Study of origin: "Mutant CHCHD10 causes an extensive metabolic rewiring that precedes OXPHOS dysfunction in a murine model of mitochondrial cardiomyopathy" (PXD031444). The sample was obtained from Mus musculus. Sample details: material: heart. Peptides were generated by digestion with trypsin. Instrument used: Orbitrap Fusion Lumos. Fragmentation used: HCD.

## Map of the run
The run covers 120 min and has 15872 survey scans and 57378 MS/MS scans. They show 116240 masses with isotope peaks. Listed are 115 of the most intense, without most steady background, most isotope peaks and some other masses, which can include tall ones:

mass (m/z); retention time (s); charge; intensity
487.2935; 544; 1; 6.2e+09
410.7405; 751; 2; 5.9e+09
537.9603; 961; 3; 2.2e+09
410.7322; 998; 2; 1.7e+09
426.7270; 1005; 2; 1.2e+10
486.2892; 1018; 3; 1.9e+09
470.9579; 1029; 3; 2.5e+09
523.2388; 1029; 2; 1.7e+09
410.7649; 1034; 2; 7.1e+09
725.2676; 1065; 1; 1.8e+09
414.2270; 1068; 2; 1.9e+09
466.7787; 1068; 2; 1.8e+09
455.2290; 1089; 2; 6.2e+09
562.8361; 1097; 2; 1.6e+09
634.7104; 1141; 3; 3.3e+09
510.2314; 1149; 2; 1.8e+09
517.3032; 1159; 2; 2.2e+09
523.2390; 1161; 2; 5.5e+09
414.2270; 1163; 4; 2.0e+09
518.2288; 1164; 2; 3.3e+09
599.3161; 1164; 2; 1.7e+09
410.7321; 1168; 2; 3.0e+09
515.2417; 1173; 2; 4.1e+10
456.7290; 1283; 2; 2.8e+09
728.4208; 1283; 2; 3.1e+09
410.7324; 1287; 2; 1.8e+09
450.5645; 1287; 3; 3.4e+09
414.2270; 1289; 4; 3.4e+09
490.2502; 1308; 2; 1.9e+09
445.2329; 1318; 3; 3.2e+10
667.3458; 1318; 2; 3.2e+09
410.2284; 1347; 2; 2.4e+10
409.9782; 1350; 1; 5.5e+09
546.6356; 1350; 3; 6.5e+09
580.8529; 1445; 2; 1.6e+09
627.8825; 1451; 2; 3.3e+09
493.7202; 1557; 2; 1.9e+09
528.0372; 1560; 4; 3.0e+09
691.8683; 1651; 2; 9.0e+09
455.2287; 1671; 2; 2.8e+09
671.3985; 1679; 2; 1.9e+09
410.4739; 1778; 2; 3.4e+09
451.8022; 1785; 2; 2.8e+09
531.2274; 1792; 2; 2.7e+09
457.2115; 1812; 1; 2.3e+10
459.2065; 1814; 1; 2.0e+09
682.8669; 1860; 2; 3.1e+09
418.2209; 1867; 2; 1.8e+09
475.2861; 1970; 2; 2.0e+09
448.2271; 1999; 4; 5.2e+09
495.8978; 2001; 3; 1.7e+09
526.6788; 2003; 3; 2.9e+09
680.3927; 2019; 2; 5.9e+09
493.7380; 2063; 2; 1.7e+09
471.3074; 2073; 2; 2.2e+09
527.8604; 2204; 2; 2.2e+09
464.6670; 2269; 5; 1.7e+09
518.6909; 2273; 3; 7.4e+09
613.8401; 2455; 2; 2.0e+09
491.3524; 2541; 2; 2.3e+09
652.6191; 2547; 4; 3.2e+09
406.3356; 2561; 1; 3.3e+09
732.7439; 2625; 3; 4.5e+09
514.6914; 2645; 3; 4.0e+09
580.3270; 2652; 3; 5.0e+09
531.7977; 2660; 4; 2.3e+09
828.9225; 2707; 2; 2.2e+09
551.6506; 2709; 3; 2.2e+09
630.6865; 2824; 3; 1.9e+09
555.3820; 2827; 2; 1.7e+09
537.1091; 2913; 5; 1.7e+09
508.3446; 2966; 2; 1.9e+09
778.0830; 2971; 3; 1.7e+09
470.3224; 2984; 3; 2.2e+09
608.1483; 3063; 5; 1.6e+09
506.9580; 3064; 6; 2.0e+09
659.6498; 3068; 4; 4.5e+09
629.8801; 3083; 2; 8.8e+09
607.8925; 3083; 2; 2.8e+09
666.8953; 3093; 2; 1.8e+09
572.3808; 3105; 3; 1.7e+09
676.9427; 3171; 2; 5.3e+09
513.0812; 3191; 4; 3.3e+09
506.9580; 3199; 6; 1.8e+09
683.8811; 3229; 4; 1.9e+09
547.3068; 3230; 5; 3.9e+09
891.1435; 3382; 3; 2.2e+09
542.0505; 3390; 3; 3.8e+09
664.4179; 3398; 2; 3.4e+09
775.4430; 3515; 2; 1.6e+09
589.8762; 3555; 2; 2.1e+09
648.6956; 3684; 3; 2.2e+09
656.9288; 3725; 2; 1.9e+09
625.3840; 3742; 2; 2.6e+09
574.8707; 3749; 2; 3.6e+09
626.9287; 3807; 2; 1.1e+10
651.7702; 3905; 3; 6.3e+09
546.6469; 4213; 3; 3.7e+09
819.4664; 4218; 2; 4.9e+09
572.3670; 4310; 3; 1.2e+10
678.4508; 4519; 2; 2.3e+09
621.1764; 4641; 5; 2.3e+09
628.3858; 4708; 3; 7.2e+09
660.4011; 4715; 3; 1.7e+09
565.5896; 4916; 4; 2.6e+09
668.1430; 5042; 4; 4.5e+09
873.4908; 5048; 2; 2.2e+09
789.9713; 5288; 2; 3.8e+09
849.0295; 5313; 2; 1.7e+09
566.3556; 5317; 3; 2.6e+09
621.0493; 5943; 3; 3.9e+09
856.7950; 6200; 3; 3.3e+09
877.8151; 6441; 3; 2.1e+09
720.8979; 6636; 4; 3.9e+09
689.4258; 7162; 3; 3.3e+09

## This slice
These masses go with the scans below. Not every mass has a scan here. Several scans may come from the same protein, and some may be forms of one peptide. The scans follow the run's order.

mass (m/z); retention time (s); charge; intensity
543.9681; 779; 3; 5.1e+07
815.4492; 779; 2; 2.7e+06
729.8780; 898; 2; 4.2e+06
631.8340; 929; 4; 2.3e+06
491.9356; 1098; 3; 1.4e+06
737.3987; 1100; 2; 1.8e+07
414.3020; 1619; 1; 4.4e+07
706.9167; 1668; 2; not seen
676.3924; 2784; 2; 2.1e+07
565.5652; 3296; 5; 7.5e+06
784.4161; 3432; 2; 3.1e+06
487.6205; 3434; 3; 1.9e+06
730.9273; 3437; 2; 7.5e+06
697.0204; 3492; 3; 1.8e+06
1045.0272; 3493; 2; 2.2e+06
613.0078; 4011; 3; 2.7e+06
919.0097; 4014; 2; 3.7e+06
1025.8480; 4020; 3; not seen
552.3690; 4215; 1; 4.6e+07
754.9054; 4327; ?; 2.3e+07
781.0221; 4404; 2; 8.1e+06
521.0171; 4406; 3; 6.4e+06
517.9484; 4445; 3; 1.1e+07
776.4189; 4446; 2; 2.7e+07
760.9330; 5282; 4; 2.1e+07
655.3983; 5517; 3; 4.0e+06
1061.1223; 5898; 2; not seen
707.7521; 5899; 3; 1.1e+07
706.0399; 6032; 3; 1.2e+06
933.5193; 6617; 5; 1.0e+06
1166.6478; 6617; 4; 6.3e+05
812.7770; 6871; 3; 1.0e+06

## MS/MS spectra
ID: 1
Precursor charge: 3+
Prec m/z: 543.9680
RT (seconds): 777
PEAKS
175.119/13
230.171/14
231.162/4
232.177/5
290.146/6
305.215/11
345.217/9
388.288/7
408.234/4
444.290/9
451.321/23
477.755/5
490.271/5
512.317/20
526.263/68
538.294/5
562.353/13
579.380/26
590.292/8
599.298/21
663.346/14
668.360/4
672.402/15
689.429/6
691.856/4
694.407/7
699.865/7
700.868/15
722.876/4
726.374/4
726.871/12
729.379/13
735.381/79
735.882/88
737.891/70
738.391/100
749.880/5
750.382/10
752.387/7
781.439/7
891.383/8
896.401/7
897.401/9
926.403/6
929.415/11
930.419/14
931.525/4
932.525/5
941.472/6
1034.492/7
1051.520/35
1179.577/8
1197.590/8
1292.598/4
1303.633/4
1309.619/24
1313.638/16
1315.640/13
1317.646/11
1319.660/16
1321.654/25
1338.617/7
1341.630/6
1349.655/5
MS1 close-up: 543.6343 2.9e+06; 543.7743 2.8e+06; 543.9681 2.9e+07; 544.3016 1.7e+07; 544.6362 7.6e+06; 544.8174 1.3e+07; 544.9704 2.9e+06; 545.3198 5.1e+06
Fragment ions: 526.26 is b6^2, 1051.52 is b6, 579.38 is y2, 451.32 is y1, 672.40 is b3-17, 562.35 is y2-17, 305.22 is cleaved tag, 345.22 is b3^2, 590.29 is b7^2, 1179.58 is b7, 781.44 is y4, 1034.49 is b6-17, 694.41 is y3, 941.47 is y5, 689.43 is b3, 538.29 is precursor-17^3, 231.16 is b1^2
Candidate peptides:
1. (+304.21)-RVEC(+57.02)SDQK(+304.21)	99%
From: Tripartite motif-containing protein 72 (Trim72, Q1XH17)

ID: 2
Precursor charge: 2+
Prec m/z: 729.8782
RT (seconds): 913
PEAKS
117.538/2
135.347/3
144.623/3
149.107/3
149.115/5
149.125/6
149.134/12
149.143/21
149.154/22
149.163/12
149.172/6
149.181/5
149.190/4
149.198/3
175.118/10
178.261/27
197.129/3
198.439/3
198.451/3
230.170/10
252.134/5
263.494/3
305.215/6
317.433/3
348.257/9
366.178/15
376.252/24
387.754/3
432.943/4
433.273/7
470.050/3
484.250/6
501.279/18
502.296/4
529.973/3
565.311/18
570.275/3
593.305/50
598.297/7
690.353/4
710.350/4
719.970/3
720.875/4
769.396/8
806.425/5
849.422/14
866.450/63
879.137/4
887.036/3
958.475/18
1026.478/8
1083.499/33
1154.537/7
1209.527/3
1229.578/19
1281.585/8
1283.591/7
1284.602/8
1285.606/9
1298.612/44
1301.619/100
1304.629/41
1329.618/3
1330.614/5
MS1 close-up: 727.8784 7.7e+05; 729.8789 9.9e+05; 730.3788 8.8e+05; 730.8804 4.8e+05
Fragment ions: 866.45 is y9, 593.31 is b3, 1083.50 is y11, 376.25 is b1, 565.31 is a3, 501.28 is y5, 958.48 is b7, 366.18 is PPGN internal, 849.42 is y9-17, 175.12 is y1, 348.26 is a1, 769.40 is y8, 1026.48 is y10, 598.30 is y6-17, 433.27 is b2, 484.25 is y5-17, 305.22 is cleaved tag, 252.13 is PPG internal, 720.88 is precursor-18^2, 690.35 is b4
Candidate peptides:
1. (+304.21)-AGC(+57.02)PPGNPTAGR	99%
From: Tryptophan--tRNA ligase, cytoplasmic (Wars1, P32921)

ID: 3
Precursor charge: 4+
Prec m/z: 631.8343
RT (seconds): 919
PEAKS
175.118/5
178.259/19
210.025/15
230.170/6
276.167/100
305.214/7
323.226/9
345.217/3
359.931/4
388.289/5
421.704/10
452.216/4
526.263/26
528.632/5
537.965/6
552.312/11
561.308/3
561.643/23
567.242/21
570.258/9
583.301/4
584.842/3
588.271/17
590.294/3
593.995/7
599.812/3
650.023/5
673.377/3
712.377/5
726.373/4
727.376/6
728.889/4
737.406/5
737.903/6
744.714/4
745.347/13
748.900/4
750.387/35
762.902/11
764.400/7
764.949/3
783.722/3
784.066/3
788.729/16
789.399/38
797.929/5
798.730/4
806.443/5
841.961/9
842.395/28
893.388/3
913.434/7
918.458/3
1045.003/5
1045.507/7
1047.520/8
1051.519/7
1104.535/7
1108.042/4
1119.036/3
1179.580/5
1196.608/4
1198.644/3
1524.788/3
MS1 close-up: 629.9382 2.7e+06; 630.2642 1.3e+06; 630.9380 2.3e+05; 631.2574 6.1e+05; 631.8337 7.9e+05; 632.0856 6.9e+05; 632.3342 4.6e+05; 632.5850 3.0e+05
Relative to scan 1, this peptide measures about 894.43 Da heavier. Recurring here: that scan's b3^2, b6, b6^2, b7 and b7^2.
Fragment ions: 276.17 is y2, 750.39 is b15^3, 842.40 is y8, 526.26 is b6^2, 561.64 is b9^3, 567.24 is PPAGED internal, 745.35 is y7, 421.70 is y8^2, 841.96 is b9^2, 913.43 is y9, 1051.52 is b6, 594.00 is b10^3, 305.21 is cleaved tag, 737.90 is y11^2 iso1, 537.97 is b8^3, 737.41 is y11^2, 175.12 is y1, 797.93 is b8-17^2, 806.44 is b8^2, 1179.58 is b7, 650.02 is b12^3, 728.89 is y11-17^2, 452.22 is PPAGE internal, 590.29 is b7^2, 673.38 is y10^2, 345.22 is b3^2, 784.07 is b16^3
Candidate peptides:
1. (+304.21)-RVEC(+57.02)SDQK(+304.21)APPAGEDTR	99%
From: Tripartite motif-containing protein 72 (Trim72, Q1XH17)

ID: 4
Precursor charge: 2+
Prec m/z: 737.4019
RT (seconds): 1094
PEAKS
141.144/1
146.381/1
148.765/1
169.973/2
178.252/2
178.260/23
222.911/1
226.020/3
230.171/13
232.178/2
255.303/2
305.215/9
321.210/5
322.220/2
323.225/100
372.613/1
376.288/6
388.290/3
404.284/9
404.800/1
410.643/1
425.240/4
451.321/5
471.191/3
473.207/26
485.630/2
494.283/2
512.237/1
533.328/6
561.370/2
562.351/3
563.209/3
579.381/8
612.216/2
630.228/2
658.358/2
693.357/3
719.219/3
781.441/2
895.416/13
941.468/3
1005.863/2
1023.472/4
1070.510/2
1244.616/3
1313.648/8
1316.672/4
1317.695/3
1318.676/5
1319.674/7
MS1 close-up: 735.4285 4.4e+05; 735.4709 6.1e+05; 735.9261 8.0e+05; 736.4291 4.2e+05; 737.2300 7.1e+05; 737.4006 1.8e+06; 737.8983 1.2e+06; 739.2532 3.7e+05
Relative to scan 1, this peptide measures about 156.09 Da lighter. Shared peaks include that scan's y1, y2, y4 and y5. Moved by the same mass: that scan's b3 to 533.33 (b2 here), b6 to 895.42 (b5 here), b7 to 1023.47 (b6 here).
Fragment ions: 895.42 is b5, 404.28 is b1, 305.22 is cleaved tag, 579.38 is y2, 533.33 is b2, 376.29 is a1, 451.32 is y1, 1023.47 is b6, 693.36 is b3, 941.47 is y5, 562.35 is y2-17, 1070.51 is y6, 781.44 is y4, 561.37 is y2-18
Candidate peptides:
1. (+304.21)-VEC(+57.02)SDQK(+304.21)	99%
From: Tripartite motif-containing protein 72 (Trim72, Q1XH17)

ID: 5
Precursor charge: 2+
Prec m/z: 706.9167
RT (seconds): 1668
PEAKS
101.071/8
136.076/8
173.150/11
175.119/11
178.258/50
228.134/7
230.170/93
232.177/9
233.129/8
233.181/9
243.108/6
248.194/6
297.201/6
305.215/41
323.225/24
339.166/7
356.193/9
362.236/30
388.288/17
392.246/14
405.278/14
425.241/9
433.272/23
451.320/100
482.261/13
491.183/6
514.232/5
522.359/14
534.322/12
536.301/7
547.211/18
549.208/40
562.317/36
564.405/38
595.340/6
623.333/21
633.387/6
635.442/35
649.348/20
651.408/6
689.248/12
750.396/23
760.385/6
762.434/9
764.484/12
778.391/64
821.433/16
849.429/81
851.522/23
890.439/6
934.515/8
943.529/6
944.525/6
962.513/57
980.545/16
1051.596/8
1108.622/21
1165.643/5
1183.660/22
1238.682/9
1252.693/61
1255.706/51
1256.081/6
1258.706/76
Fragment ions: 451.32 is y1, 849.43 is b6, 778.39 is b5, 962.51 is b7, 305.22 is cleaved tag, 564.41 is y2, 562.32 is b3, 635.44 is y3, 362.24 is b1, 750.40 is a5, 433.27 is b2, 851.52 is y5, 821.43 is a6, 405.28 is a2, 534.32 is a3, 934.52 is a7, 1051.60 is y7, 760.39 is b5-18
Candidate peptides:
1. (+304.21)-GAETDAIK(+304.21)	45%
2. (+304.21)-GAETADIK(+304.21)	25%

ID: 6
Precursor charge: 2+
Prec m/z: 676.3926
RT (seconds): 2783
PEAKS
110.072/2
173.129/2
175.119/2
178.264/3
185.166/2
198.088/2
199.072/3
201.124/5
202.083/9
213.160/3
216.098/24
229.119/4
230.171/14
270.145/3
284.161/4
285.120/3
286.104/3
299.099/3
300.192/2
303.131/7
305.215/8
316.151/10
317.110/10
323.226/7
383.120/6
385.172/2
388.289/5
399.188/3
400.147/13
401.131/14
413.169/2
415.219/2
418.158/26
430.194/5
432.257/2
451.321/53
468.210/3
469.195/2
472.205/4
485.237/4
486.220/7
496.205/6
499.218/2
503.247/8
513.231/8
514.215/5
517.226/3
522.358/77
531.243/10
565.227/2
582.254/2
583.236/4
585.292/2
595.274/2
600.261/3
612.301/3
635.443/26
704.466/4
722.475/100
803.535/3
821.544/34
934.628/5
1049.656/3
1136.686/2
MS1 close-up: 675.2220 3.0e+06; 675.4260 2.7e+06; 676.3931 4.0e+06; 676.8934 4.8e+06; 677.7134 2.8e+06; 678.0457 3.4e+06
Fragment ions: 722.48 is y4, 522.36 is y2, 451.32 is y1, 821.54 is y5, 635.44 is y3, 418.16 is b4, 216.10 is b2, 401.13 is b4-17, 400.15 is b4-18, 531.24 is b5, 317.11 is NSD internal, 316.15 is SDL internal, 202.08 is NS internal, 503.25 is a5, 513.23 is b5-18, 305.22 is cleaved tag, 303.13 is b3, 430.19 is NSDL internal, 514.22 is b5-17, 201.12 is SL internal, 934.63 is y6, 229.12 is DL internal, 704.47 is y4-18, 285.12 is b3-18, 612.30 is b6-18, 1049.66 is y7, 299.10 is NSD-18 internal, 803.54 is y5-18, 199.07 is b2-17, 213.16 is LV internal, 286.10 is b3-17, 1136.69 is y8, 173.13 is SL-28 internal, 415.22 is SDLV internal, 185.17 is LV-28 internal, 198.09 is b2-18, 300.19 is LVS internal
Candidate peptides:
1. TNSDLVSLAK(+304.21)	99%
From: Carbonyl reductase [NADPH] 2 (Cbr2, P08074)

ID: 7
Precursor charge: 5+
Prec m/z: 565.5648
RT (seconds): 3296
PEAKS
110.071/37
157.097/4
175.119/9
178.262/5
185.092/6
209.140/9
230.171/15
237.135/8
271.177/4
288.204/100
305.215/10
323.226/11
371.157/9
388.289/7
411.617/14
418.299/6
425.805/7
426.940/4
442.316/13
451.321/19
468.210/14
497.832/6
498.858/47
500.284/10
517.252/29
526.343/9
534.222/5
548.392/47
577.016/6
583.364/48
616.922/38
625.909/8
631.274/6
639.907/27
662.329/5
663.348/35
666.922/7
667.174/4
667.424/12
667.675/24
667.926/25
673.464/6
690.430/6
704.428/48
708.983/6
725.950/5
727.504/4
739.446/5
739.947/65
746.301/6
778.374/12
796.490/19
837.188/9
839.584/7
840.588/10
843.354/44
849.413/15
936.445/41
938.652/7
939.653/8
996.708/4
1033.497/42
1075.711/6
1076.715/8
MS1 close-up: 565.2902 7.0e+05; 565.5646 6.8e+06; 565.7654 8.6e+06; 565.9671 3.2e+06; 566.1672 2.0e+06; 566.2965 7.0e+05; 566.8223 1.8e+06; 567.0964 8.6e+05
Fragment ions: 739.95 is b9^2, 583.36 is b6^2, 704.43 is b8^2, 498.86 is y3^2, 548.39 is y4^2, 616.92 is y5^2, 110.07 is imm. H, 639.91 is b7^2, 796.49 is b10^2, 451.32 is y1, 411.62 is y5^3, 442.32 is y2^2, 305.22 is cleaved tag, 209.14 is HV-28 internal, 526.34 is b5^2, 237.14 is HV internal, 425.81 is b2^2, 673.46 is y6^2, 497.83 is b4^2, 577.02 is b11^3, 418.30 is b1, 708.98 is y7^2, 996.71 is y3
Candidate peptides:
1. (+304.21)-LK(+304.21)GSGNLEAIHVIK(+304.21)K(+304.21)	99%
From: T-complex protein 1 subunit beta (Cct2, P80314)

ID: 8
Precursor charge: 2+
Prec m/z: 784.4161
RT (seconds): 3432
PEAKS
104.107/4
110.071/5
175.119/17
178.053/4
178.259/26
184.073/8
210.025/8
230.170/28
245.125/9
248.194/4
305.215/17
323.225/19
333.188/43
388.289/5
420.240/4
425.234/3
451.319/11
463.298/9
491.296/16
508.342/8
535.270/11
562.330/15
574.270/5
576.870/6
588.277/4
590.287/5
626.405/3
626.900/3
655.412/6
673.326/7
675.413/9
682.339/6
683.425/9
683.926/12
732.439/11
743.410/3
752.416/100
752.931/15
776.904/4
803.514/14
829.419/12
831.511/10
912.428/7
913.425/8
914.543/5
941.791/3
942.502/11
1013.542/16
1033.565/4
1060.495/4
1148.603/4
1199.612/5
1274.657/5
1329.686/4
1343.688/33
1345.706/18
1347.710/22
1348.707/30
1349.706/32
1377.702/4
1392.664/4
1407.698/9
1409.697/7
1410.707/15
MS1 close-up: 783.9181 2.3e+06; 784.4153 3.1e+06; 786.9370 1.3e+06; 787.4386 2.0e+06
Fragment ions: 752.42 is precursor-64^2, 333.19 is y3, 175.12 is y1, 305.22 is cleaved tag, 1013.54 is y11-64, 491.30 is b1, 562.33 is b2, 803.51 is a5, 829.42 is y9-64, 732.44 is b4, 942.50 is y10-64, 831.51 is b5, 463.30 is a1, 675.41 is b3, 245.13 is y2-17, 673.33 is y7-64, 914.54 is b6-64, 590.29 is y6, 1060.50 is y11-17
Candidate peptides:
1. (+304.21)-WALGVM(+15.99)AADASR	99%
From: Tripartite motif-containing protein 72 (Trim72, Q1XH17)

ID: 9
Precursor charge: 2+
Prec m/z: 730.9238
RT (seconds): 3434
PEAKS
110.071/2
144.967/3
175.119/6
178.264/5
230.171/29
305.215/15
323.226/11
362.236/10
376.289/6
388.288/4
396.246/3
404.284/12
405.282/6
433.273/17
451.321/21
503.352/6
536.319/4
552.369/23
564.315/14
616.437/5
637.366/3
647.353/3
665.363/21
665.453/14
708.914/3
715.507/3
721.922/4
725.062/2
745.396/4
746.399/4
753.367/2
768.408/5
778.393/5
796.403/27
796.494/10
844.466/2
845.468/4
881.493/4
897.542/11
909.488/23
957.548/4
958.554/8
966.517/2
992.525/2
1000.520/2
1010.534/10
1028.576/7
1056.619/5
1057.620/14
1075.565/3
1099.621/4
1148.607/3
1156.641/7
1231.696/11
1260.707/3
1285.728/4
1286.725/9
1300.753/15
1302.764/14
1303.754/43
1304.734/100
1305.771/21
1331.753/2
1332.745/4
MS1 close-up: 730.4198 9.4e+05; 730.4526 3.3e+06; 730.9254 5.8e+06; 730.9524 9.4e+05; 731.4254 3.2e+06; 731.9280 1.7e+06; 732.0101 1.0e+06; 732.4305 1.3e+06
Fragment ions: 796.40 is b5, 909.49 is b6, 552.37 is y2, 451.32 is y1, 665.36 is b4, 433.27 is b2, 305.22 is cleaved tag, 665.45 is y3, 564.32 is b3, 897.54 is y5, 796.49 is y4, 1010.53 is b7, 362.24 is b1, 1028.58 is y6, 405.28 is a2, 768.41 is a5, 778.39 is b5-18, 1099.62 is y7, 536.32 is a3, 881.49 is a6, 721.92 is precursor-18^2, 647.35 is b4-18, 637.37 is a4, 992.53 is b7-18
Candidate peptides:
1. (+304.21)-GAMTMLTK(+304.21)	90%
From: Carbonyl reductase [NADPH] 2 (Cbr2, P08074)
Probably mixed in: (+304.21)-VVLVTGAGGGLGR, 2+, precursor 730.45. Ions: 175.12 is y1, 503.35 is b2, 616.44 is b3, 715.51 is b4, 745.40 is y9, 844.47 is y10, 957.55 is y11, 1056.62 is y12

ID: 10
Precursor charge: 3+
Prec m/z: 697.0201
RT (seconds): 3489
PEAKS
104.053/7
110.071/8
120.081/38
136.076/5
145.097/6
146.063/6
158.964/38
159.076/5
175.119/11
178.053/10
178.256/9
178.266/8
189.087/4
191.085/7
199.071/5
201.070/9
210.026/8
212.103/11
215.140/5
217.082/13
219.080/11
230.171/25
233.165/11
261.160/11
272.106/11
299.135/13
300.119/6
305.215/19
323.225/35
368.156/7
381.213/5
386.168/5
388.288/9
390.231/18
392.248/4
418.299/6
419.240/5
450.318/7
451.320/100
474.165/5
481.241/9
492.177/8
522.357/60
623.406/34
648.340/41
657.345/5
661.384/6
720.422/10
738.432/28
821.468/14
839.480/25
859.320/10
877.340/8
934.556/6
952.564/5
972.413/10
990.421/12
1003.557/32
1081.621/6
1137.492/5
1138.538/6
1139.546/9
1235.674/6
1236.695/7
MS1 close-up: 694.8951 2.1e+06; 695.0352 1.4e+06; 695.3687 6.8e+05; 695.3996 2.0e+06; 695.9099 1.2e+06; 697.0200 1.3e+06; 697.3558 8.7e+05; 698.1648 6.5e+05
Fragment ions: 451.32 is y1, 522.36 is y2, 120.08 is imm. F, 623.41 is y3, 738.43 is y4, 839.48 is y5, 305.22 is cleaved tag, 821.47 is y5-18, 217.08 is TD internal, 299.14 is PNS internal, 990.42 is b10, 212.10 is PN internal, 219.08 is b2, 261.16 is IF internal, 272.11 is b3-18, 233.17 is IF-28 internal, 859.32 is b9-18, 972.41 is b10-18, 720.42 is y4-18, 201.07 is b2-18, 877.34 is b9, 492.18 is b5, 191.09 is a2, 104.05 is imm. M, 934.56 is y6-18, 1081.62 is y7-18, 300.12 is SDP internal, 199.07 is TD-18 internal, 1137.49 is b11, 952.56 is y6, 159.08 is SA internal, 215.14 is LT internal, 474.17 is b5-18, 386.17 is PNSS internal, 189.09 is TD-28 internal
Candidate peptides:
1. MSASDPNSSIFLTDTAK(+304.21)	99%
From: Tryptophan--tRNA ligase, cytoplasmic (Wars1, P32921)

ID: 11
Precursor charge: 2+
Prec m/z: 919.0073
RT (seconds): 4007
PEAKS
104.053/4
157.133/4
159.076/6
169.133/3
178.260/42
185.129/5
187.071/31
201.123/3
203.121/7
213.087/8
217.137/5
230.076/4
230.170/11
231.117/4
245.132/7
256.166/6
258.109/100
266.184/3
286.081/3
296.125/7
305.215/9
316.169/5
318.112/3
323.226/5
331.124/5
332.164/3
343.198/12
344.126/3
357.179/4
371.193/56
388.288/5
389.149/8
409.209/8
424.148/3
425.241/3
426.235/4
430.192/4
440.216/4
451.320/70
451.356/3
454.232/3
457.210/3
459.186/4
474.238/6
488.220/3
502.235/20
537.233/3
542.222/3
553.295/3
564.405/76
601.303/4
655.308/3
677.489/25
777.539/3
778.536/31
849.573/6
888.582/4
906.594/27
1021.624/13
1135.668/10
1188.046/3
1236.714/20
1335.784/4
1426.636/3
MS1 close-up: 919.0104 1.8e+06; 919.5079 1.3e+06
Fragment ions: 258.11 is b3, 564.41 is y2, 451.32 is y1, 371.19 is b4, 187.07 is b2, 778.54 is y4, 906.59 is y6, 677.49 is y3, 502.24 is b5, 1236.71 is y9, 1021.62 is y7, 343.20 is a4, 1135.67 is y8, 305.22 is cleaved tag, 203.12 is MV-28 internal, 245.13 is LM internal, 159.08 is a2, 256.17 is AAL internal, 849.57 is y5, 474.24 is a5, 217.14 is LM-28 internal, 331.12 is TND internal, 185.13 is AL internal, 316.17 is ALM internal, 104.05 is imm. M, 231.12 is MV internal, 157.13 is AL-28 internal, 1335.78 is y10, 888.58 is y6-18, 430.19 is VTND internal, 601.30 is b6, 230.08 is ND internal, 201.12 is VT internal, 332.16 is MVT internal
Candidate peptides:
1. DAALMVTNDGATILK(+304.21)	99%
From: T-complex protein 1 subunit beta (Cct2, P80314)

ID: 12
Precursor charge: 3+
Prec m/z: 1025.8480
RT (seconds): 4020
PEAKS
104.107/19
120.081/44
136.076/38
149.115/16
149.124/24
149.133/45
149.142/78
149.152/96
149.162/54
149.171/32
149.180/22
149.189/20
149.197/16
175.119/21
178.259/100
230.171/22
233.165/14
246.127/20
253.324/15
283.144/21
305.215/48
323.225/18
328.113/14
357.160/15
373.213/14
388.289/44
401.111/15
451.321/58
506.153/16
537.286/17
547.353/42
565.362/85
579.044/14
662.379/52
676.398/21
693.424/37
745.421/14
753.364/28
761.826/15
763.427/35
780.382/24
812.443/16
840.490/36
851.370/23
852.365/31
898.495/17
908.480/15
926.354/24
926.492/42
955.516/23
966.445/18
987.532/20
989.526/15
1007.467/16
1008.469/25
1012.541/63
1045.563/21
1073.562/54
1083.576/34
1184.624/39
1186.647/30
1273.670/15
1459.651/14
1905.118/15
Fragment ions: 565.36 is y2, 1012.54 is y6, 451.32 is y1, 1073.56 is b6, 662.38 is b3, 305.22 is cleaved tag, 120.08 is imm. F, 547.35 is b2, 926.49 is b5, 1184.62 is y8, 136.08 is imm. Y, 693.42 is y3, 840.49 is y4, 763.43 is b4, 1083.58 is y7, 1186.65 is b7, 955.52 is y5, 676.40 is y3-17, 1045.56 is a6, 537.29 is b6^2, 898.50 is a5, 812.44 is K(+304.21)DTY internal, 506.15 is SEEC(+57.02) internal, 908.48 is b5-18, 1273.67 is b8, 745.42 is b4-18, 373.21 is b4-18^2
Candidate peptides:
1. NK(+304.21)DTYFLSSEEC(+57.02)ITAGDFQNK(+304.21)	99%
From: Nuclear protein localization protein 4 homolog (Nploc4, P60670)

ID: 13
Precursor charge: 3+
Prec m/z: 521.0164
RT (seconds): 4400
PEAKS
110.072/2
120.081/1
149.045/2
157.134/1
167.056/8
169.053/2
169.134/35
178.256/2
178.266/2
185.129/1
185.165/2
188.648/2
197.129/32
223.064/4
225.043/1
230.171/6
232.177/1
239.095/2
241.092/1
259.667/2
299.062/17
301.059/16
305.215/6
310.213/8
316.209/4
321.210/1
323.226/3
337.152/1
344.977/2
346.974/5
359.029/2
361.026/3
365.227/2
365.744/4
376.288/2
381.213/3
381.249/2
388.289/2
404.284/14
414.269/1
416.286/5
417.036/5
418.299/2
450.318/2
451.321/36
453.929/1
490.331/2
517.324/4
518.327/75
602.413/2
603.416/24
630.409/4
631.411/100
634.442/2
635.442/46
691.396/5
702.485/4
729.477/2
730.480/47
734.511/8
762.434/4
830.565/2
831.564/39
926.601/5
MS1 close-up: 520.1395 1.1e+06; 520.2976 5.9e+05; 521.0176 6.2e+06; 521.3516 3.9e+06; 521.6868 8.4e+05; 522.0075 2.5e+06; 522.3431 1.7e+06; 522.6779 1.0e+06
Fragment ions: 631.41 is b3, 518.33 is b2, 730.48 is b4, 635.44 is y3, 831.56 is y5, 451.32 is y1, 169.13 is VP-28 internal, 197.13 is VP internal, 603.42 is a3, 404.28 is b1, 734.51 is y4, 310.21 is IVP internal, 305.22 is cleaved tag, 416.29 is y5^2, 926.60 is b6, 702.49 is a4, 376.29 is a1, 490.33 is a2, 381.25 is PVIA internal, 157.13 is IA-28 internal, 185.13 is IA internal
Candidate peptides:
1. (+304.21)-VNIVPVIAK(+304.21)	99%
From: Septin-2 (Septin2, P42208) (or a close relative)

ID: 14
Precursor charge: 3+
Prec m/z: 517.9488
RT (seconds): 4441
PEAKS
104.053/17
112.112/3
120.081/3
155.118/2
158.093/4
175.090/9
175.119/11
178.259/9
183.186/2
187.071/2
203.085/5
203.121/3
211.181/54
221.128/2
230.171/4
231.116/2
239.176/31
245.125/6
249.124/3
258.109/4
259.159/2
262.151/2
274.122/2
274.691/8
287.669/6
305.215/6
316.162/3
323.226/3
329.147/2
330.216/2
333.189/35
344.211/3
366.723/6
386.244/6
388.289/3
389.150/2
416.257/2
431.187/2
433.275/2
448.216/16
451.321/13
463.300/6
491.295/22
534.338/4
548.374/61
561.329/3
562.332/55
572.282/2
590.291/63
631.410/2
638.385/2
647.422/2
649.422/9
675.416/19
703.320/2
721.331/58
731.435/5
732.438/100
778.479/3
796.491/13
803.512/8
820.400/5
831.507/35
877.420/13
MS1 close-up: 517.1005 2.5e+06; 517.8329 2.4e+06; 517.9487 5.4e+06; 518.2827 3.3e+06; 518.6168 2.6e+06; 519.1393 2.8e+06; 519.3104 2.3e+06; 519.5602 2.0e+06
Compared with scan 8, the neutral mass is about 15.99 Da lighter. Recurring here: that scan's b1, b2, b3, b4, b5, y1, y3 and y6.
Fragment ions: 732.44 is b4, 590.29 is y6, 721.33 is y7, 562.33 is b2, 333.19 is y3, 831.51 is b5, 491.30 is b1, 675.42 is b3, 104.05 is imm. M, 448.22 is y4, 877.42 is y9, 175.12 is y1, 175.09 is MA-28 internal, 803.51 is a5, 463.30 is a1, 245.13 is y2-17, 305.22 is cleaved tag, 820.40 is y8, 203.09 is MA internal, 258.11 is AAD internal, 534.34 is a2, 158.09 is y1-17, 316.16 is y3-17, 203.12 is VM-28 internal, 647.42 is a3, 703.32 is y7-18, 262.15 is y2, 274.12 is MAA internal, 431.19 is y4-17, 572.28 is y6-18, 329.15 is AADA internal, 389.15 is MAAD internal, 187.07 is AD internal, 231.12 is VM internal
Candidate peptides:
1. (+304.21)-WALGVMAADASR	99%
From: Tripartite motif-containing protein 72 (Trim72, Q1XH17)

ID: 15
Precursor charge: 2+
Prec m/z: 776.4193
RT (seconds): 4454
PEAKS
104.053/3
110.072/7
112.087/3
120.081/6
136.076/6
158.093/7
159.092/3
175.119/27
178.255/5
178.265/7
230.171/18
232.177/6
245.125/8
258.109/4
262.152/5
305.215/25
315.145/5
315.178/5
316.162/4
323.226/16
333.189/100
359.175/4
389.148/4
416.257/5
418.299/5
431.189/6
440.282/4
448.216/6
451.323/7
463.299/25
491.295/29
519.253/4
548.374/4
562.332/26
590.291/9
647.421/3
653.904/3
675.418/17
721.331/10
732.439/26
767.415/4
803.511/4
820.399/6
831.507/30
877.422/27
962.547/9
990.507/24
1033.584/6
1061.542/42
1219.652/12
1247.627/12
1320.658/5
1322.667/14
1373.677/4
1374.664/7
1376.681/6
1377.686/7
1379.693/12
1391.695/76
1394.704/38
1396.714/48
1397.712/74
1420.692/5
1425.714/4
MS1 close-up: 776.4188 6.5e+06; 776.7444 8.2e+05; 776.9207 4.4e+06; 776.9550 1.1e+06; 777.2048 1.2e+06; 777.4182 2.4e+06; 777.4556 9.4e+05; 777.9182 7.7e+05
Same neutral mass as scan 14, in a different charge state and at about the same time. The peaks in common include scan 14's y1, y2, y3, y4, y6, y7, y8 and y9.
Fragment ions: 333.19 is y3, 1061.54 is y11, 831.51 is b5, 491.30 is b1, 877.42 is y9, 175.12 is y1, 732.44 is b4, 562.33 is b2, 463.30 is a1, 305.22 is cleaved tag, 990.51 is y10, 675.42 is b3, 1219.65 is b9, 721.33 is y7, 590.29 is y6, 962.55 is b6, 245.13 is y2-17, 158.09 is y1-17, 1033.58 is b7, 448.22 is y4, 431.19 is y4-17, 820.40 is y8, 315.18 is y3-18, 262.15 is y2, 803.51 is a5, 767.42 is precursor-18^2, 519.25 is y5, 258.11 is AAD internal, 316.16 is y3-17, 359.18 is GVMA internal, 389.15 is MAAD internal, 104.05 is imm. M, 112.09 is imm. R-17, 647.42 is a3, 159.09 is imm. W
Candidate peptides:
1. (+304.21)-WALGVMAADASR	99%
From: Tripartite motif-containing protein 72 (Trim72, Q1XH17)

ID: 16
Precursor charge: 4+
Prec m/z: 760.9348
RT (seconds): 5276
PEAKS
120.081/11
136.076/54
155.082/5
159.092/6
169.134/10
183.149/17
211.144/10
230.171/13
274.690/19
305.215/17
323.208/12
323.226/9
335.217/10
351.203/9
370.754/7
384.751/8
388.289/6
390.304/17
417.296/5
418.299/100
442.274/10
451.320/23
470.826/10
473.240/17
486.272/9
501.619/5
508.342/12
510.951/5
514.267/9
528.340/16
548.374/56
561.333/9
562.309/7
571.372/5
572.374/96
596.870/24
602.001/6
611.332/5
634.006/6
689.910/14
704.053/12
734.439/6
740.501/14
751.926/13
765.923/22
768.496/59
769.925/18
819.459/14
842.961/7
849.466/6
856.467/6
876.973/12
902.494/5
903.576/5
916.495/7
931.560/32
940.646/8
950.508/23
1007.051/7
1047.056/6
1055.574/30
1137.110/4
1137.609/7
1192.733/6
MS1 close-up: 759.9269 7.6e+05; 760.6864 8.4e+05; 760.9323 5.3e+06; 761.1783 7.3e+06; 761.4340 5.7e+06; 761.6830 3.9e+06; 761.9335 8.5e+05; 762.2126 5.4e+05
Fragment ions: 418.30 is b1, 572.37 is b3, 768.50 is b5, 136.08 is imm. Y, 931.56 is b6, 1055.57 is y12^2, 596.87 is y5^2, 451.32 is y1, 950.51 is y10^2, 769.93 is y7^2, 183.15 is PI-28 internal, 305.22 is cleaved tag, 473.24 is PIFD internal, 390.30 is a1, 528.34 is y4^2, 740.50 is a5, 689.91 is y6^2, 819.46 is y8^2, 508.34 is y2, 876.97 is y9^2, 704.05 is y12^3, 120.08 is imm. F, 470.83 is y3^2, 211.14 is PI internal, 351.20 is PGPV internal, 514.27 is PGPVY internal, 940.65 is y3, 1007.05 is y11^2, 1137.61 is y13^2 iso1, 1047.06 is y12-17^2, 1192.73 is y5, 634.01 is y10^3, 159.09 is imm. W, 155.08 is PG internal, 1137.11 is y13^2
Candidate peptides:
1. (+304.21)-LPGPVYPIFDVC(+57.02)WHDK(+304.21)GK(+304.21)	90%
From: Tripartite motif-containing protein 72 (Trim72, Q1XH17)

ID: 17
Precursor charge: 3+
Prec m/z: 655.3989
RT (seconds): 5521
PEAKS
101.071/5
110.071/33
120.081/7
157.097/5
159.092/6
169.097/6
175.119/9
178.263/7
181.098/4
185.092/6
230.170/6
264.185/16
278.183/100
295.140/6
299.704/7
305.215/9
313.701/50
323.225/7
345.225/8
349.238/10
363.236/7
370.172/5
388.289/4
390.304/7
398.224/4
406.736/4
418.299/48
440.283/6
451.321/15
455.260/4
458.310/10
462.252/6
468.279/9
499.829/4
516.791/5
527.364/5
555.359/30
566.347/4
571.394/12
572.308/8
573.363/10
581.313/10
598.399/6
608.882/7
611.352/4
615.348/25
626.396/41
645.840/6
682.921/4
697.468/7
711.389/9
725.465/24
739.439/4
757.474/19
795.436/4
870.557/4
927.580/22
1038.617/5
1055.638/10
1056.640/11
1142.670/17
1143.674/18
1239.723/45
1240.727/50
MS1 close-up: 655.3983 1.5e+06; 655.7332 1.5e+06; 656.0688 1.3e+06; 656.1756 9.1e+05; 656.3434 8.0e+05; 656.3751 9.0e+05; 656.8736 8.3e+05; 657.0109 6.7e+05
Fragment ions: 278.18 is b2^2, 313.70 is b3^2, 1240.73 is y11 iso1, 418.30 is b1, 1239.72 is y11, 626.40 is b3, 110.07 is imm. H, 555.36 is b2, 725.47 is b4, 927.58 is y8, 757.47 is y6, 1143.67 is y10 iso1, 1142.67 is y10, 571.39 is y5, 1056.64 is y9 iso1, 1055.64 is y9, 458.31 is y4, 305.22 is cleaved tag, 175.12 is y1, 345.23 is y3, 390.30 is a1, 697.47 is a4, 363.24 is b4^2, 598.40 is a3, 185.09 is PS internal, 159.09 is imm. W, 370.17 is PSQG internal, 157.10 is PS-28 internal, 527.36 is a2, 1038.62 is y9-17, 101.07 is imm. Q, 870.56 is y7
Candidate peptides:
1. (+304.21)-LHAVPSQGLWLLGLR	99%
From: Tripartite motif-containing protein 72 (Trim72, Q1XH17)

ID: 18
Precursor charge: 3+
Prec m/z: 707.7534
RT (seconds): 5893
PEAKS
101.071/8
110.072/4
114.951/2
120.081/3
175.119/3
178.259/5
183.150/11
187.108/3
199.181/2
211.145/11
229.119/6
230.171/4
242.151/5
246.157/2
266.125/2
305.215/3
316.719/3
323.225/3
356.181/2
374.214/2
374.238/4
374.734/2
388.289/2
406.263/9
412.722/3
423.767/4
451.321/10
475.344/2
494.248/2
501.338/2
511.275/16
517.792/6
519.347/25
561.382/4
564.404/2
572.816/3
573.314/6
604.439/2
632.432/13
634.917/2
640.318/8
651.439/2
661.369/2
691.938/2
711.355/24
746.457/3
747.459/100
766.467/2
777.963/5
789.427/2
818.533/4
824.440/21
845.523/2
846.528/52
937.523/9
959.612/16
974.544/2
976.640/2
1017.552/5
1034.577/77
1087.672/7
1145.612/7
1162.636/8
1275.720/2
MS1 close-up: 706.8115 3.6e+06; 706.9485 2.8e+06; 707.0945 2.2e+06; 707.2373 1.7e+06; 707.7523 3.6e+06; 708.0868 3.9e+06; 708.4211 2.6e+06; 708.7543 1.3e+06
Fragment ions: 747.46 is b4, 1034.58 is y9, 846.53 is b5, 519.35 is b2, 711.36 is y6, 824.44 is y7, 511.28 is y4, 959.61 is b6, 632.43 is b3, 211.15 is PL internal, 183.15 is PL-28 internal, 406.26 is b1, 937.52 is y8, 640.32 is y5, 101.07 is imm. Q, 1162.64 is y10, 1087.67 is b7, 1145.61 is y10-17, 517.79 is y9^2, 229.12 is ID internal, 573.31 is y10-17^2, 242.15 is LQ internal, 1017.55 is y9-17, 818.53 is a5, 110.07 is imm. H, 175.12 is y1, 572.82 is y10-18^2, 412.72 is y7^2, 305.22 is cleaved tag, 374.21 is y3, 494.25 is y4-17, 266.13 is HQ internal, 246.16 is y2, 1275.72 is y11, 501.34 is b2-18, 661.37 is PLIAEH internal, 604.44 is a3, 356.18 is y6^2
Candidate peptides:
1. (+304.21)-TLIDVLQPLIAEHQAR	99%
From: Tryptophan--tRNA ligase, cytoplasmic (Wars1, P32921)

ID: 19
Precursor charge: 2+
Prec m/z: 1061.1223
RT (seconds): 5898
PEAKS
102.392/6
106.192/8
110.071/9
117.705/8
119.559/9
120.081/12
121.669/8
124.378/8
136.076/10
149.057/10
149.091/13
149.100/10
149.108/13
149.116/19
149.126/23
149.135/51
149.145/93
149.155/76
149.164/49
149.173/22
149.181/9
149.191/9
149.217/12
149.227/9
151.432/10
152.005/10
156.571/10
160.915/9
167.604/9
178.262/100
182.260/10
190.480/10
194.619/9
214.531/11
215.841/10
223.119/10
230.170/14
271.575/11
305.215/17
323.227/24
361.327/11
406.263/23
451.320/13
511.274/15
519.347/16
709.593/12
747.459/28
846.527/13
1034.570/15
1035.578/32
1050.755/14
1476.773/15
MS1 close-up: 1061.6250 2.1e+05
Same neutral mass as scan 18, at another charge and at about the same time. Recurring here: that scan's b1, b2, b4, b5, y4 and y9.
Fragment ions: 747.46 is b4, 406.26 is b1, 305.22 is cleaved tag, 519.35 is b2, 1034.57 is y9, 511.27 is y4, 846.53 is b5, 110.07 is imm. H
Candidate peptides:
1. (+304.21)-TLIDVLQPLIAEHQAR	90%
From: Tryptophan--tRNA ligase, cytoplasmic (Wars1, P32921)

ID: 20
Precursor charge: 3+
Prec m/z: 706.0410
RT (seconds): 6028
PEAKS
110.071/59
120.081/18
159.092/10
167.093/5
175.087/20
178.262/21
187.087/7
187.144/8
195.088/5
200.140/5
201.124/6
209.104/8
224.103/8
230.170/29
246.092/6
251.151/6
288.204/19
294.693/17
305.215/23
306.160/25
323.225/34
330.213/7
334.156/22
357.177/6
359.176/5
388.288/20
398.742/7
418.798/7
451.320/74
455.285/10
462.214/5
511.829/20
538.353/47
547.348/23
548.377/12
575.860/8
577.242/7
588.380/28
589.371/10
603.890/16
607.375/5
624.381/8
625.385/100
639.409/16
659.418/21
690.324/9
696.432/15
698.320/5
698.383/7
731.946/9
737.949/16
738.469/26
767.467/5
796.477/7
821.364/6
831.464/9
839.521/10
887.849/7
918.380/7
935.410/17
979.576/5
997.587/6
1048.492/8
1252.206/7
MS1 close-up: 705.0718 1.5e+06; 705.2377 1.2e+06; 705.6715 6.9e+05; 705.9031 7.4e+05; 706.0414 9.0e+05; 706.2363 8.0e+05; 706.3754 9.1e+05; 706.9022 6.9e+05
Fragment ions: 625.39 is y3, 451.32 is y1, 538.35 is y2, 738.47 is y4, 306.16 is a2, 305.22 is cleaved tag, 334.16 is b2, 120.08 is imm. F, 935.41 is b7, 159.09 is imm. W, 839.52 is y5, 690.32 is b5, 1048.49 is b8, 918.38 is b7-17, 577.24 is b4, 997.59 is y7, 246.09 is MN internal, 357.18 is QDL internal, 821.36 is b6, 201.12 is LS internal, 979.58 is y7-18, 607.38 is y3-18, 359.18 is LMN internal, 462.21 is b3
Candidate peptides:
1. FWQDLMNIAGTTLSSK(+304.21)	99%
From: T-complex protein 1 subunit beta (Cct2, P80314)

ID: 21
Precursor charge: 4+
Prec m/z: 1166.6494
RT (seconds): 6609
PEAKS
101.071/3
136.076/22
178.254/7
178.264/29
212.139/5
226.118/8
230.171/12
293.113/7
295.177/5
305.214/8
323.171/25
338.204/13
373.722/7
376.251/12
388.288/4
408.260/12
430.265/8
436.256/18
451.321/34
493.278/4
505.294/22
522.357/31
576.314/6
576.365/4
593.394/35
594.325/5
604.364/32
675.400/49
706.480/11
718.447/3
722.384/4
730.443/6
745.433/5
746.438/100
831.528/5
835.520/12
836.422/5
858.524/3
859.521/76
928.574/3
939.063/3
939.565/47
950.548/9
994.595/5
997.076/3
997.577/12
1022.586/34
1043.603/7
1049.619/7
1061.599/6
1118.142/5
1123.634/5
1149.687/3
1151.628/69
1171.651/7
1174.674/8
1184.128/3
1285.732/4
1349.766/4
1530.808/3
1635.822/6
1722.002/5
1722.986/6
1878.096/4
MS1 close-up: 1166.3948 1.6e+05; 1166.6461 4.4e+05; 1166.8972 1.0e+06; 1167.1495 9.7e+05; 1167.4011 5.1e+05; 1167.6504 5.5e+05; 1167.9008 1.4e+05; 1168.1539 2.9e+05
Fragment ions: 746.44 is b5, 859.52 is b6, 1151.63 is b8, 675.40 is b4, 939.57 is y12^2, 593.39 is y3, 451.32 is y1, 1022.59 is b7, 604.36 is b3, 522.36 is y2, 323.17 is PPQ internal, 505.29 is b2, 136.08 is imm. Y, 436.26 is PPQI internal, 835.52 is y5, 376.25 is b1, 706.48 is y4, 950.55 is y6, 305.21 is cleaved tag, 226.12 is PQ internal, 1174.67 is y16^2, 1049.62 is y7, 293.11 is YE internal, 1171.65 is y27^3, 730.44 is PK(+304.21)AE internal, 1061.60 is y14^2, 831.53 is a6, 594.33 is PPQIGT internal, 1118.14 is y15^2, 1123.63 is a8, 994.60 is a7, 493.28 is PPQIG internal, 576.37 is a3, 101.07 is imm. Q, 718.45 is a5, 997.08 is y13^2, 928.57 is PK(+304.21)AEVV internal
Candidate peptides:
1. (+304.21)-AEVAAIYEPPQIGTQNSLELLEDPK(+304.21)AEVVDEIAAK(+304.21)	99%
From: Nuclear protein localization protein 4 homolog (Nploc4, P60670)

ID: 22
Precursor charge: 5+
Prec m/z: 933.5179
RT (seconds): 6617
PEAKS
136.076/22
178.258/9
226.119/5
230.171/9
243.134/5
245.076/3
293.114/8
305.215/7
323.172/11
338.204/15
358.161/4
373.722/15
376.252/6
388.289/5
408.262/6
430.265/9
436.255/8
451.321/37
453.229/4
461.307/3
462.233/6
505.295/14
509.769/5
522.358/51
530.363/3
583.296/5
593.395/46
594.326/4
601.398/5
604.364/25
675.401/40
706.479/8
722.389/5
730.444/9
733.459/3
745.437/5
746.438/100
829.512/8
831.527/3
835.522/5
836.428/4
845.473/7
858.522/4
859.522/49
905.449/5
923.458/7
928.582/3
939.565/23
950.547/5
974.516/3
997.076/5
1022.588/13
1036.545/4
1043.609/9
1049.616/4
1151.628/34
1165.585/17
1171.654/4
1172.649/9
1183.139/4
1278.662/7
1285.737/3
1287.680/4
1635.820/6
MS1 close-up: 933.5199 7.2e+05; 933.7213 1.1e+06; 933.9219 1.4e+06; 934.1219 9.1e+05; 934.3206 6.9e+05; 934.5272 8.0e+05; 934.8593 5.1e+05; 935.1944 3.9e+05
Same neutral mass as scan 21, at another charge and at about the same time. The peaks in common include that scan's y3, y4, y5, y6, y7, y12^2, y13^2 and y27^3.
Fragment ions: 746.44 is b5, 522.36 is y2, 859.52 is b6, 593.40 is y3, 675.40 is b4, 451.32 is y1, 1151.63 is b8, 604.36 is b3, 939.57 is y12^2, 136.08 is imm. Y, 505.30 is b2, 1022.59 is b7, 323.17 is PPQ internal, 730.44 is PK(+304.21)AE internal, 436.26 is PPQI internal, 829.51 is PK(+304.21)AEV internal, 706.48 is y4, 293.11 is YE internal, 305.22 is cleaved tag, 376.25 is b1, 226.12 is PQ internal, 950.55 is y6, 243.13 is LE internal, 601.40 is PK(+304.21)A internal, 997.08 is y13^2, 835.52 is y5, 1171.65 is y27^3, 358.16 is LED internal, 1049.62 is y7, 594.33 is PPQIGT internal, 530.36 is PK(+304.21) internal, 928.58 is PK(+304.21)AEVV internal, 831.53 is a6, 245.08 is ED internal
Candidate peptides:
1. (+304.21)-AEVAAIYEPPQIGTQNSLELLEDPK(+304.21)AEVVDEIAAK(+304.21)	99%
From: Nuclear protein localization protein 4 homolog (Nploc4, P60670)

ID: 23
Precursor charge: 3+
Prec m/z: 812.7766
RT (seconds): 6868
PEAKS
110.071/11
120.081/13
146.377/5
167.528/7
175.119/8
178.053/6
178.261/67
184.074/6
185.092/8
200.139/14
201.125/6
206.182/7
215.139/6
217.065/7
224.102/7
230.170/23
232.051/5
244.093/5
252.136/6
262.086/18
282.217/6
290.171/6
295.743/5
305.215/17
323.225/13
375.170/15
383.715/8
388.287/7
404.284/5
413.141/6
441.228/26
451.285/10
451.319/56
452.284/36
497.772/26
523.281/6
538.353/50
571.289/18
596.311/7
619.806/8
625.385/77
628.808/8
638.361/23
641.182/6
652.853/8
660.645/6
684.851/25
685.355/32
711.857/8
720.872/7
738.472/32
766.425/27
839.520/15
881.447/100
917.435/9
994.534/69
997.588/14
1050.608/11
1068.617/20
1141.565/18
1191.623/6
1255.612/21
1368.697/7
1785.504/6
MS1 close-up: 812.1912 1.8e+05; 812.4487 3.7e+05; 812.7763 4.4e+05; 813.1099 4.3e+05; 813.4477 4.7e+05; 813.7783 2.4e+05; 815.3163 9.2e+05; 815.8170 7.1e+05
Relative to scan 20, this peptide measures about 320.21 Da heavier. Shared peaks include that scan's y1, y2, y3, y4, y5 and y7. Shifted by that mass: that scan's b6 to 1141.57, b7 to 1255.61, b8 to 1368.70.
Fragment ions: 881.45 is b4, 625.39 is y3, 994.53 is b5, 451.32 is y1, 538.35 is y2, 452.28 is b1, 738.47 is y4, 766.43 is b3, 638.36 is b2, 1255.61 is b7, 1068.62 is y8, 262.09 is M(+15.99)N internal, 1141.57 is b6, 305.22 is cleaved tag, 375.17 is LM(+15.99)N internal, 839.52 is y5, 997.59 is y7, 120.08 is imm. F, 1050.61 is y8-18, 1368.70 is b8, 215.14 is TL internal, 201.13 is LS internal, 244.09 is QD internal
Candidate peptides:
1. (+304.21)-FWQDLM(+15.99)NIAGTTLSSK(+304.21)	99%
From: T-complex protein 1 subunit beta (Cct2, P80314)

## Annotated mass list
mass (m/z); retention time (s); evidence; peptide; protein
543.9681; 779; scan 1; (+304.21)-RVEC(+57.02)SDQK(+304.21); Trim72
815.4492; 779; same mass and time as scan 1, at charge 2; (+304.21)-RVEC(+57.02)SDQK(+304.21); Trim72
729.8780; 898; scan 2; (+304.21)-AGC(+57.02)PPGNPTAGR; Wars1
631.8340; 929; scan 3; (+304.21)-RVEC(+57.02)SDQK(+304.21)APPAGEDTR; Trim72
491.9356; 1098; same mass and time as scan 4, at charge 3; (+304.21)-VEC(+57.02)SDQK(+304.21); Trim72
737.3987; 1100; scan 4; (+304.21)-VEC(+57.02)SDQK(+304.21); Trim72
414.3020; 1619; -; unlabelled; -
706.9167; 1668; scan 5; (+304.21)-GAETDAIK(+304.21) (only a guess); -
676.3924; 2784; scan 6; TNSDLVSLAK(+304.21); Cbr2
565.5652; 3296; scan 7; (+304.21)-LK(+304.21)GSGNLEAIHVIK(+304.21)K(+304.21); Cct2
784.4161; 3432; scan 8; (+304.21)-WALGVM(+15.99)AADASR; Trim72
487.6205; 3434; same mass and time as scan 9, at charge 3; (+304.21)-GAMTMLTK(+304.21); Cbr2
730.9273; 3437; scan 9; (+304.21)-GAMTMLTK(+304.21); Cbr2
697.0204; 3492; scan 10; MSASDPNSSIFLTDTAK(+304.21); Wars1
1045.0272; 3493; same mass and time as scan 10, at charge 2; MSASDPNSSIFLTDTAK(+304.21); Wars1
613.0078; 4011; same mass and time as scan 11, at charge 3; DAALMVTNDGATILK(+304.21); Cct2
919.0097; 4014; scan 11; DAALMVTNDGATILK(+304.21); Cct2
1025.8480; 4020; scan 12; NK(+304.21)DTYFLSSEEC(+57.02)ITAGDFQNK(+304.21); Nploc4
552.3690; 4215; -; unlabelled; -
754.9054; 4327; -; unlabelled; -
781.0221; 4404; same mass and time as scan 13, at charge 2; (+304.21)-VNIVPVIAK(+304.21); Septin2 (or a close relative)
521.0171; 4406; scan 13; (+304.21)-VNIVPVIAK(+304.21); Septin2 (or a close relative)
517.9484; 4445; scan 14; (+304.21)-WALGVMAADASR; Trim72
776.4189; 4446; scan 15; (+304.21)-WALGVMAADASR; Trim72
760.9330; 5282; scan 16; (+304.21)-LPGPVYPIFDVC(+57.02)WHDK(+304.21)GK(+304.21); Trim72
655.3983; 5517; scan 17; (+304.21)-LHAVPSQGLWLLGLR; Trim72
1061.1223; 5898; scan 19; (+304.21)-TLIDVLQPLIAEHQAR; Wars1
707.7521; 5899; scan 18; (+304.21)-TLIDVLQPLIAEHQAR; Wars1
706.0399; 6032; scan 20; FWQDLMNIAGTTLSSK(+304.21); Cct2
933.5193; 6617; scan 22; (+304.21)-AEVAAIYEPPQIGTQNSLELLEDPK(+304.21)AEVVDEIAAK(+304.21); Nploc4
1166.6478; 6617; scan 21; (+304.21)-AEVAAIYEPPQIGTQNSLELLEDPK(+304.21)AEVVDEIAAK(+304.21); Nploc4
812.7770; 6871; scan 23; (+304.21)-FWQDLM(+15.99)NIAGTTLSSK(+304.21); Cct2

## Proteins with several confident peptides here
- Scans 1, 3, 4, 8, 14, 15, 16 and 17: 6 peptides of Tripartite motif-containing protein 72 (Trim72, Q1XH17). These scans cover residues 310-326, 357-368, 372-386 and 445-462 of its 477 residues.
- Scans 2, 10, 18 and 19: 3 peptides of Tryptophan--tRNA ligase, cytoplasmic (Wars1, P32921). These scans cover residues 64-75, 354-370 and 437-452 of its 481 residues.
- Scans 6 and 9: 2 peptides of Carbonyl reductase [NADPH] 2 (Cbr2, P08074). These scans cover residues 40-49 and 154-161 of its 244 residues.
- Scans 7, 11, 20 and 23: 3 peptides of T-complex protein 1 subunit beta (Cct2, P80314). These scans cover residues 58-72, 155-170 and 190-204 of its 535 residues.
- Scans 12, 21 and 22: 2 peptides of Nuclear protein localization protein 4 homolog (Nploc4, P60670). These scans cover residues 268-302 and 330-350 of its 608 residues.